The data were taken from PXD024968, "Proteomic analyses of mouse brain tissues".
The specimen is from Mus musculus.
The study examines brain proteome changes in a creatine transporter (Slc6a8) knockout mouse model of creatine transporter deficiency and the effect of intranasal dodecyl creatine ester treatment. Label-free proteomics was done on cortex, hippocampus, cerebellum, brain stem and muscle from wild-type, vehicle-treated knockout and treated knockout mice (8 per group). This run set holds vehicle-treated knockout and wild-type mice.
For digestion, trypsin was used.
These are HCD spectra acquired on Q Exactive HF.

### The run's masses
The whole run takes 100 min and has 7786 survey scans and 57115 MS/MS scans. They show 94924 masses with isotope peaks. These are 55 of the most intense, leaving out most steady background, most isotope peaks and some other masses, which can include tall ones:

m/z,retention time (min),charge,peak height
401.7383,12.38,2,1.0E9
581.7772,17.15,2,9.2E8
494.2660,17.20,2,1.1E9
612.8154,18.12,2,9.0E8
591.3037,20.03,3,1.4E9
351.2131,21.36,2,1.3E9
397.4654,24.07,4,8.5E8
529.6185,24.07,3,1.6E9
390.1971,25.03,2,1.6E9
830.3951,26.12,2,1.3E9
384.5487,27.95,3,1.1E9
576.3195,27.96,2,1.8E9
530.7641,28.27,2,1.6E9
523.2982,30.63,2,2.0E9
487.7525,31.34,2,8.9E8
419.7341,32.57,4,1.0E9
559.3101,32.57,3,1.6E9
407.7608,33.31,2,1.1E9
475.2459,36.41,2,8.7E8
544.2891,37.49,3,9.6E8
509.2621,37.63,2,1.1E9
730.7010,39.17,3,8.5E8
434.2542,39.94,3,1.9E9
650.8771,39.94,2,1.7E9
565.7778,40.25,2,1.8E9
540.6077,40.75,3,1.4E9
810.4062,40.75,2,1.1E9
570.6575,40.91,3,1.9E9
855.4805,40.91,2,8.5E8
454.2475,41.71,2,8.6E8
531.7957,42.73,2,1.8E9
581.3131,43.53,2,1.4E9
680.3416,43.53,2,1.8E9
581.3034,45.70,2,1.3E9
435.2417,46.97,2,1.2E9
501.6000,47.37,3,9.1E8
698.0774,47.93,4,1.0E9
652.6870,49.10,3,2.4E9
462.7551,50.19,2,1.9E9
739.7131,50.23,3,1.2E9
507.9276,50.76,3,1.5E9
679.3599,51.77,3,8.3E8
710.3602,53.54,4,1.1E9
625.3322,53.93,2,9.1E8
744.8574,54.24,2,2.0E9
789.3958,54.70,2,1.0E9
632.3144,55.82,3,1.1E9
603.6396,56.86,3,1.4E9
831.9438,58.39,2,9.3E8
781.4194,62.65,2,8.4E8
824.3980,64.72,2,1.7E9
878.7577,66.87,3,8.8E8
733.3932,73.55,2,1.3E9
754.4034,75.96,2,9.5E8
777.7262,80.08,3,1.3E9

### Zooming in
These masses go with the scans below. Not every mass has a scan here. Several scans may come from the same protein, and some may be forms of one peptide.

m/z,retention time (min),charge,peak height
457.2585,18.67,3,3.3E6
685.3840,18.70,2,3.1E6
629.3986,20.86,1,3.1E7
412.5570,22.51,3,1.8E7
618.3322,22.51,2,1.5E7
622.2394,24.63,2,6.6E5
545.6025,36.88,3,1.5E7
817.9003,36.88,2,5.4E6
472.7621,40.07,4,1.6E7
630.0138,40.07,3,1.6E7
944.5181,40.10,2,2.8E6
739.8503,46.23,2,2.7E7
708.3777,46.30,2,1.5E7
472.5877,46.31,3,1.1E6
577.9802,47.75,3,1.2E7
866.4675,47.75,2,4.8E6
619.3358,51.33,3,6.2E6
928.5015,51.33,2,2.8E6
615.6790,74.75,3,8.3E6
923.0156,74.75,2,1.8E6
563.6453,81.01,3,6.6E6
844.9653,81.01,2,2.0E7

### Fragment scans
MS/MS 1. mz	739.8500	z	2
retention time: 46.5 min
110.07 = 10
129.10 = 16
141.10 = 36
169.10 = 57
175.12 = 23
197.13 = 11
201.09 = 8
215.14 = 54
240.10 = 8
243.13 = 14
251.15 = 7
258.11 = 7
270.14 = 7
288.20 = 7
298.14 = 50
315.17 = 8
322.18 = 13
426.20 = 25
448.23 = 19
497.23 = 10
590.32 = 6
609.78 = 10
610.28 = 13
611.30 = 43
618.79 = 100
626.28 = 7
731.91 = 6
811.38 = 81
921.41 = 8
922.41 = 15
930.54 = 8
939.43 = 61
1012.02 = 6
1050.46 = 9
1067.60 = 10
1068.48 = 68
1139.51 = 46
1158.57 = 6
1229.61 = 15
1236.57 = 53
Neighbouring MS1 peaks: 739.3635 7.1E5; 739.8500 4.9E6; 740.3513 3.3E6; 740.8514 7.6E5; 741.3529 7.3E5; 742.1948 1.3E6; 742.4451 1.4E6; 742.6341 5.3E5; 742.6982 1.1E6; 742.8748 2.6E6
Match: ELPAEQAEYC(+57.02)IR
Confidence: 0.99
Peaks accounted for: 618.79 is y10++ | 811.38 is y6 | 1068.48 is y8 | 939.43 is y7 | 169.10 is internal PA | 215.14 is a2 | 1236.57 is y10 | 298.14 is internal PAE | 1139.51 is y9 | 611.30 is y4 | 141.10 is internal PA-CO | 426.20 is internal PAEQ | 175.12 is y1 | 448.23 is y3 | 922.41 is y7-NH3 | 243.13 is b2 | 322.18 is b3-H2O | 610.28 is y10-NH3++ | 609.78 is y10-H2O++ | 497.23 is internal PAEQA | 1050.46 is y8-H2O | 240.10 is internal EQ-H2O | 201.09 is internal AE | 288.20 is y2 | 626.28 is internal PAEQAE | 258.11 is internal EQ

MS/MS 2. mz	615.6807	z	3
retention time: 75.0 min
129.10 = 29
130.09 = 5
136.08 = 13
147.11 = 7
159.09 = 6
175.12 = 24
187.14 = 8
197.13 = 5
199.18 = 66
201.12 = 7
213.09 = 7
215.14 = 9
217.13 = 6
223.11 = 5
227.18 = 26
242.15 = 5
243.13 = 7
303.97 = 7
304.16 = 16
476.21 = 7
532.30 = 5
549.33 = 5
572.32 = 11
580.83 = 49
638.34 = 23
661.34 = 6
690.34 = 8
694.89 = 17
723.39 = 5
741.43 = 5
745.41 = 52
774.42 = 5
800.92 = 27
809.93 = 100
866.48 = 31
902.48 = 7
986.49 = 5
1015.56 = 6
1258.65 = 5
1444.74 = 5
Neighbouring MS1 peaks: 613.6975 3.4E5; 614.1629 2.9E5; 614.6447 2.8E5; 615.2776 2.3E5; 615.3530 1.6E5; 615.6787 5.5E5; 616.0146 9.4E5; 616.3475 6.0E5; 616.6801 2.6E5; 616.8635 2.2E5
Match: LLETIDQLQLEFARR
Confidence: 0.99
Peaks accounted for: 809.93 is y13++ | 199.18 is a2 | 745.41 is y12++ | 580.83 is y9++ | 866.48 is y14++ | 800.92 is y13-H2O++ | 227.18 is b2 | 175.12 is y1 | 638.34 is y10++ | 694.89 is y11++ | 215.14 is internal TI | 187.14 is internal TI-CO | 902.48 is y7-NH3 | 243.13 is internal LE | 661.34 is y5-NH3 | 1015.56 is y8-NH3 | 1258.65 is y10-NH3 | 549.33 is y4 | 774.42 is y6-NH3 | 197.13 is internal TI-H2O | 532.30 is y4-NH3 | 242.15 is internal QL

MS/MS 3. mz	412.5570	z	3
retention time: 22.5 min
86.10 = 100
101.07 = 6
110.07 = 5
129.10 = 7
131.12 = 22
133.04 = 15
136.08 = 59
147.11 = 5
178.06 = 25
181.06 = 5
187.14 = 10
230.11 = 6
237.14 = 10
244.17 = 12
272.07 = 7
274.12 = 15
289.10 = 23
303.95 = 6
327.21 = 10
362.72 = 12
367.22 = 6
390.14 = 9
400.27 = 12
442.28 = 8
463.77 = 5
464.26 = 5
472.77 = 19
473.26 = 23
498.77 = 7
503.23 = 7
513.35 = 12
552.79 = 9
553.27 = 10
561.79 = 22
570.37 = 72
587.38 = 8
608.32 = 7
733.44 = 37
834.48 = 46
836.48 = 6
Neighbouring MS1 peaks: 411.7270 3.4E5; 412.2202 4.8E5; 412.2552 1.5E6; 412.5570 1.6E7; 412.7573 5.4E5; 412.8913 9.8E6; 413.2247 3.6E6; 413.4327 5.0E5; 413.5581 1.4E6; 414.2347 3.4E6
Match: IC(+57.02)QTYGLRPK
Confidence: 0.99
Peaks accounted for: 86.10 is imm L/I | 570.37 is y5 | 136.08 is imm Y | 834.48 is y7 | 733.44 is y6 | 289.10 is internal C(+57.02)Q | 473.26 is y8-NH3++ | 561.79 is y9++ | 472.77 is y8-H2O++ | 274.12 is b2 | 133.04 is imm C(cam) | 400.27 is y3 | 244.17 is y2 | 513.35 is y4 | 327.21 is internal GLR | 553.27 is y9-NH3++ | 390.14 is internal C(+57.02)QT | 552.79 is y9-H2O++ | 129.10 is y1-H2O | 503.23 is b4 | 367.22 is y6++ | 101.07 is imm Q | 230.11 is internal QT | 147.11 is y1

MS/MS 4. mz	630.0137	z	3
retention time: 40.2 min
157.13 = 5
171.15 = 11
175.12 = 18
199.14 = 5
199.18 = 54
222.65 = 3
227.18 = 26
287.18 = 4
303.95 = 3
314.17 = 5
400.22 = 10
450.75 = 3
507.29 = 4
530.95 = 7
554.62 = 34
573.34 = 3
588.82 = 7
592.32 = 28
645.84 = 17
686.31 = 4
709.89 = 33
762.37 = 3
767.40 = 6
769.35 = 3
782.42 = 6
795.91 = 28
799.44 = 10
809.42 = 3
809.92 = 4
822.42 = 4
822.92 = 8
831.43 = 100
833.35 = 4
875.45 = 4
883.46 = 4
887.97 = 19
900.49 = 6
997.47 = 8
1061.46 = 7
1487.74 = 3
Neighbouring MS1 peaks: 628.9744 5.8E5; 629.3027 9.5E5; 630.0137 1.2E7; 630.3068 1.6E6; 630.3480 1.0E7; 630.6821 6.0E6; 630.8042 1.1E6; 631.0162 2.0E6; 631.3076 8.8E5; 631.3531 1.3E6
Match: ILAGDKNYITPEELRR
Confidence: 0.99
Peaks accounted for: 831.43 is y14++ | 199.18 is a2 | 554.62 is y14+++ | 709.89 is y11++ | 795.91 is y13++ | 592.32 is y15+++ | 227.18 is b2 | 887.97 is y15++ | 175.12 is y1 | 645.84 is y10++ | 799.44 is y6 | 400.22 is y6++ | 822.92 is y14-NH3++ | 588.82 is y9++ | 530.95 is y13+++ | 900.49 is y7 | 767.40 is y12++ | 782.42 is y6-NH3 | 883.46 is y7-NH3 | 875.45 is b8 | 287.18 is y4++ | 822.42 is y14-H2O++ | 507.29 is y8++ | 450.75 is y7++ | 222.65 is y3++ | 573.34 is y4

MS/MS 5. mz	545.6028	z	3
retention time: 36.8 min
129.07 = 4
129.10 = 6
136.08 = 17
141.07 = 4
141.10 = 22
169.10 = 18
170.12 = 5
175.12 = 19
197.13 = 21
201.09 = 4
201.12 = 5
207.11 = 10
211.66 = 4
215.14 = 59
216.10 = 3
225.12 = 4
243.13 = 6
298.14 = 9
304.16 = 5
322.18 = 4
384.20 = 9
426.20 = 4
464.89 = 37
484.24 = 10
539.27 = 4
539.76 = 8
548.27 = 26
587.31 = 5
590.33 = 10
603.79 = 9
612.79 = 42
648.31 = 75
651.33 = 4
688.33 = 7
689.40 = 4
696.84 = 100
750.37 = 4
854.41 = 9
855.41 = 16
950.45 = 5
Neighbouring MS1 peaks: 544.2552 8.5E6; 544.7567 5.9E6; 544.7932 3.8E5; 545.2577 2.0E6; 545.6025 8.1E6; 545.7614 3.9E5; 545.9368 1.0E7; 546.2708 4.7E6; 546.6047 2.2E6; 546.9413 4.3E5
Compared with scan 1, the neutral mass is about 156.10 Da heavier. Recurring here: that scan's b2 and y1. Moved by the same mass, divided by the ion's charge: scan 1's y10++ to 696.84 (y11++ here).
Match: ELPAEQAEYC(+57.02)IRR
Confidence: 0.99
Peaks accounted for: 696.84 is y11++ | 648.31 is y10++ | 215.14 is a2 | 612.79 is y9++ | 464.89 is y11+++ | 548.27 is y8++ | 141.10 is internal PA-CO | 175.12 is y1 | 169.10 is internal PA | 136.08 is imm Y | 484.24 is y7++ | 298.14 is internal PAE | 603.79 is y9-H2O++ | 384.20 is y5++ | 539.76 is y8-NH3++ | 688.33 is y11-NH3++ | 243.13 is b2 | 950.45 is y7-NH3 | 587.31 is y4-NH3 | 225.12 is b2-H2O | 426.20 is internal PAEQ | 750.37 is y5-NH3 | 539.27 is y8-H2O++ | 322.18 is b3-H2O | 201.09 is internal AE

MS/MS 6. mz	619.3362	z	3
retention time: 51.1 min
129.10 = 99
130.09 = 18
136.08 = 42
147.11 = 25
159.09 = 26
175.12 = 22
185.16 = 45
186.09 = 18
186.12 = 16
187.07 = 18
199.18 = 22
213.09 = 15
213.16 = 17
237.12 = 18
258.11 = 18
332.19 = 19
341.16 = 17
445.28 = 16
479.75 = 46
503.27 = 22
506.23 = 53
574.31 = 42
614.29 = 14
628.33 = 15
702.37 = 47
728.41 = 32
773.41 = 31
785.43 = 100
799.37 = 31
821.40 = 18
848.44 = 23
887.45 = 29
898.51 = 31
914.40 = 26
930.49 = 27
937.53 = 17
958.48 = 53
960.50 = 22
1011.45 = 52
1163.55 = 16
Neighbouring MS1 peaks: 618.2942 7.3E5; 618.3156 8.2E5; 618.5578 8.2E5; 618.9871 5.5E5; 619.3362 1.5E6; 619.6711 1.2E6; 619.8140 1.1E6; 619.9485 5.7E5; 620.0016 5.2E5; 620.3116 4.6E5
Match: RQFAAQANAIGPWIQGK
Confidence: 0.99
Peaks accounted for: 785.43 is y7 | 129.10 is y1-H2O | 958.48 is b9 | 702.37 is b6 | 479.75 is b9++ | 574.31 is b5 | 728.41 is y6 | 898.51 is y8 | 773.41 is b7 | 887.45 is b8 | 930.49 is a9 | 159.09 is imm W | 147.11 is y1 | 503.27 is b4 | 332.19 is y3 | 186.09 is internal AN | 130.09 is y1-NH3 | 341.16 is internal GPW | 186.12 is y2-H2O | 445.28 is y4

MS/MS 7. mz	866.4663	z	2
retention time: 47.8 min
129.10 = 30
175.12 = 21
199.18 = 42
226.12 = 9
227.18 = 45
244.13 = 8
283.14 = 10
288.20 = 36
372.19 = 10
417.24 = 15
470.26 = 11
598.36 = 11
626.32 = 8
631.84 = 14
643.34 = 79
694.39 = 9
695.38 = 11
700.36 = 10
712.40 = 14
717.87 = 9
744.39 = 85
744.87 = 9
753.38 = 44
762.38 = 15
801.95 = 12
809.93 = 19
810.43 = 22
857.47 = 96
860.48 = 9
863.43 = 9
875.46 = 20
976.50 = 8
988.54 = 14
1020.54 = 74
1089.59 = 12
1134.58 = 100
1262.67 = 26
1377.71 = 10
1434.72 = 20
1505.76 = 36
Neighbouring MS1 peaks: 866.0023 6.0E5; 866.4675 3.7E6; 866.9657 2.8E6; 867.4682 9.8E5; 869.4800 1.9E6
Compared with scan 4, this peptide measures about 156.10 Da lighter. Shared peaks include scan 4's b2, b8 and y1. Moved by the same mass, divided by the ion's charge: scan 4's y4 to 417.24 (y3 here), y6 to 643.34 (y5 here), y7 to 744.39 (y6 here), y11++ to 631.84 (y10++ here), y13++ to 717.87 (y12++ here).
Match: ILAGDKNYITPEELR
Confidence: 0.99
Peaks accounted for: 1134.58 is y9 | 857.47 is y7 | 744.39 is y6 | 643.34 is y5 | 1020.54 is y8 | 227.18 is b2 | 753.38 is y13++ | 199.18 is a2 | 288.20 is y2 | 1505.76 is y13 | 1262.67 is y10 | 810.43 is y14++ iso1 | 175.12 is y1 | 875.46 is b8 | 1434.72 is y12 | 809.93 is y14++ | 417.24 is y3 | 631.84 is y10++ | 712.40 is b7 | 988.54 is b9 | 1089.59 is b10 | 598.36 is b6 | 470.26 is b5 | 372.19 is internal AGDK | 717.87 is y12++ | 694.39 is b7-H2O | 744.87 is y13-NH3++ | 244.13 is internal DK | 626.32 is y5-NH3

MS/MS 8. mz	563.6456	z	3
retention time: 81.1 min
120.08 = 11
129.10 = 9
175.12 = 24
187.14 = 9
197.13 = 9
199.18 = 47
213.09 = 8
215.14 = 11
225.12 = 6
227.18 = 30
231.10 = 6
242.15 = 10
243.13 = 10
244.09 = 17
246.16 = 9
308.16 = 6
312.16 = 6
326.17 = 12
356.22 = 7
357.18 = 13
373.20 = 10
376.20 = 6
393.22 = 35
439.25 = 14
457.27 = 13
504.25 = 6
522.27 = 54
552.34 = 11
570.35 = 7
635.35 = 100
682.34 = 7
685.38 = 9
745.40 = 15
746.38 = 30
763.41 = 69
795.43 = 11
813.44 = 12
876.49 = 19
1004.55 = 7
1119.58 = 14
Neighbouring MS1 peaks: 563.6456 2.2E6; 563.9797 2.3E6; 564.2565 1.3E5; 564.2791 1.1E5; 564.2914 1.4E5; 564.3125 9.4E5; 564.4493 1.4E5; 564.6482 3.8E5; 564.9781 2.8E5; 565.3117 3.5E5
Relative to scan 2, this peptide measures about 156.11 Da lighter. The peaks in common include scan 2's b2 and y1. Shifted by that mass: scan 2's y4 to 393.22 (y3 here).
Match: LLETIDQLQLEFAR
Confidence: 0.99
Peaks accounted for: 635.35 is y5 | 763.41 is y6 | 522.27 is y4 | 199.18 is a2 | 393.22 is y3 | 227.18 is b2 | 746.38 is y6-NH3 | 175.12 is y1 | 876.49 is y7 | 244.09 is internal DQ | 745.40 is y6-H2O | 439.25 is b4-H2O | 1119.58 is y9 | 457.27 is b4 | 357.18 is internal IDQ | 813.44 is b7 | 552.34 is b5-H2O | 795.43 is b7-H2O | 120.08 is imm F | 215.14 is internal TI | 242.15 is internal QL | 243.13 is internal LE | 373.20 is y6-H2O++ | 685.38 is b6 | 187.14 is internal TI-CO | 246.16 is y2 | 197.13 is internal TI-H2O | 213.09 is internal ET-H2O | 356.22 is b3 | 570.35 is b5 | 1004.55 is y8 | 504.25 is y4-H2O | 376.20 is y3-NH3 | 225.12 is internal LE-H2O | 231.10 is internal ET

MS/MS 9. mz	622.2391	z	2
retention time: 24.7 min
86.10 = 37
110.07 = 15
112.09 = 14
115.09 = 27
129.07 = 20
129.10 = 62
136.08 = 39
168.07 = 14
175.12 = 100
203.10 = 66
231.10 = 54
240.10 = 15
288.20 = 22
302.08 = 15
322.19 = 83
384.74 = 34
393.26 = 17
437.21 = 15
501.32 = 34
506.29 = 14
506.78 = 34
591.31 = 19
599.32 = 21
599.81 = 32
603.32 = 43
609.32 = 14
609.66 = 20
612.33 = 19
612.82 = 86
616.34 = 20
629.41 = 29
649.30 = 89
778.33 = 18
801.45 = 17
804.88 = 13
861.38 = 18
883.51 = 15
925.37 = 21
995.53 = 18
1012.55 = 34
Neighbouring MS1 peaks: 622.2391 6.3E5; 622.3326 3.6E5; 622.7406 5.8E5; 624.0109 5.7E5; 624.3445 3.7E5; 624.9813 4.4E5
Match: NGM(+15.99)M(+15.99)EPDDFR
Confidence: 0.99
Peaks accounted for: 175.12 is y1 | 649.30 is y5 | 322.19 is y2 | 925.37 is y7 | 778.33 is y6 | 861.38 is y7-CH4SO | 302.08 is b3-NH3 | 437.21 is y3 | 112.09 is imm R-NH3

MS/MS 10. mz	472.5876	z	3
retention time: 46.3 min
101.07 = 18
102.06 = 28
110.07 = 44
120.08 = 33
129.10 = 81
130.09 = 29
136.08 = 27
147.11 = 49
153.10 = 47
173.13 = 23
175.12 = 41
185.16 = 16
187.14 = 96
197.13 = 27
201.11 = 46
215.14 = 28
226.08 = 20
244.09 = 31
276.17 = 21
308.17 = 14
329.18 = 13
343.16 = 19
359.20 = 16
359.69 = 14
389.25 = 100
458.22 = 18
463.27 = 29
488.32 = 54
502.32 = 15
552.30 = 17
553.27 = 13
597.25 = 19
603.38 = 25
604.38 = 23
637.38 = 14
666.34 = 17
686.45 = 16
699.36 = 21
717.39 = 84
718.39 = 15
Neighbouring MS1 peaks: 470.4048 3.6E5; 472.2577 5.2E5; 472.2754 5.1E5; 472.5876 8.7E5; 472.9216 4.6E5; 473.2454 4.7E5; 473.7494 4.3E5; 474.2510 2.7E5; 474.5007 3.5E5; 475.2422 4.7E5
Match: TINEVENQVLTR
Confidence: 0.99
Peaks accounted for: 389.25 is y3 | 187.14 is a2 | 488.32 is y4 | 175.12 is y1 | 215.14 is b2 | 102.06 is imm E | 197.13 is b2-H2O | 276.17 is y2 | 343.16 is internal NEV | 101.07 is imm Q | 458.22 is b4 | 329.18 is b3

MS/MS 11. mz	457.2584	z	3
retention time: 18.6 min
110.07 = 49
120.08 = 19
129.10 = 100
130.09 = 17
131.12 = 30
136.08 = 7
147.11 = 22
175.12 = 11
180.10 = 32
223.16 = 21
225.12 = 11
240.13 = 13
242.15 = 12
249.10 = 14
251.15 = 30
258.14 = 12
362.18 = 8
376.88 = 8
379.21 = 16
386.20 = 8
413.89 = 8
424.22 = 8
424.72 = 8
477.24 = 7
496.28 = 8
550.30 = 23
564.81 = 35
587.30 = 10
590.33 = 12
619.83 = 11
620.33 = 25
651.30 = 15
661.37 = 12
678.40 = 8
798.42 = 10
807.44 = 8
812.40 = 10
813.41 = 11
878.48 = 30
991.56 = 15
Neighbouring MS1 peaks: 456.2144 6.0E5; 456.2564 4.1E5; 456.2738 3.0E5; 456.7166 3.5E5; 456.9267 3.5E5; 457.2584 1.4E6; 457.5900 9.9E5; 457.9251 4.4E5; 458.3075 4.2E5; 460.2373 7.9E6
Match: LQHLAEKFQQK
Confidence: 0.99
Peaks accounted for: 129.10 is y1-H2O | 110.07 is imm H | 564.81 is y9++ | 878.48 is y7 | 251.15 is internal HL | 620.33 is y10-NH3++ | 550.30 is y4 | 147.11 is y1 | 223.16 is internal HL-CO | 120.08 is imm F | 130.09 is y1-NH3 | 379.21 is b3 | 991.56 is y8 | 661.37 is y5-NH3 | 242.15 is b2 | 258.14 is y2-NH3 | 619.83 is y10-H2O++ | 225.12 is b2-NH3 | 362.18 is b3-NH3 | 807.44 is y6 | 678.40 is y5 | 386.20 is y3-NH3 | 376.88 is y9+++ | 496.28 is y8++

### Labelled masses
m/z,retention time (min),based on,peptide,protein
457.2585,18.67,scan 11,LQHLAEKFQQK,Actn3
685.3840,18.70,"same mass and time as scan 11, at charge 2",LQHLAEKFQQK,Actn3
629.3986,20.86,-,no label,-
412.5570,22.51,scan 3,IC(+57.02)QTYGLRPK,Actn3
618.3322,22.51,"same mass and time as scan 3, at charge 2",IC(+57.02)QTYGLRPK,Actn3
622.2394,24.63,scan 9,NGM(+15.99)M(+15.99)EPDDFR,Actn3
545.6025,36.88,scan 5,ELPAEQAEYC(+57.02)IRR,Actn3
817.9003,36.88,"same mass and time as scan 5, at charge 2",ELPAEQAEYC(+57.02)IRR,Actn3
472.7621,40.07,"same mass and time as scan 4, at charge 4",ILAGDKNYITPEELRR,Actn3
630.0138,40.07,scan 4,ILAGDKNYITPEELRR,Actn3
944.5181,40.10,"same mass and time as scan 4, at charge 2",ILAGDKNYITPEELRR,Actn3
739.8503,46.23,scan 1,ELPAEQAEYC(+57.02)IR,Actn3
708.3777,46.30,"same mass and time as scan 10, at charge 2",TINEVENQVLTR,Actn3
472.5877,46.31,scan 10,TINEVENQVLTR,Actn3
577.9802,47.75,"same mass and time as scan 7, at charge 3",ILAGDKNYITPEELR,Actn3
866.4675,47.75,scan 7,ILAGDKNYITPEELR,Actn3
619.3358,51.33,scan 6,RQFAAQANAIGPWIQGK,Actn3
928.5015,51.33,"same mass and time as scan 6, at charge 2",RQFAAQANAIGPWIQGK,Actn3
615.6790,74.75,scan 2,LLETIDQLQLEFARR,Actn3
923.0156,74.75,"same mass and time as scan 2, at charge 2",LLETIDQLQLEFARR,Actn3
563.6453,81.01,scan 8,LLETIDQLQLEFAR,Actn3
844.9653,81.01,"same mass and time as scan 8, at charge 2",LLETIDQLQLEFAR,Actn3

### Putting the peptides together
- Scans 1, 2, 3, 4, 5, 6, 7, 8, 9, 10 and 11: 11 peptides of Alpha-actinin-3 (Actn3, O88990). These scans cover residues 405-415, 516-530, 591-600, 646-662, 740-751, 776-785 and 843-871 of its 900 residues.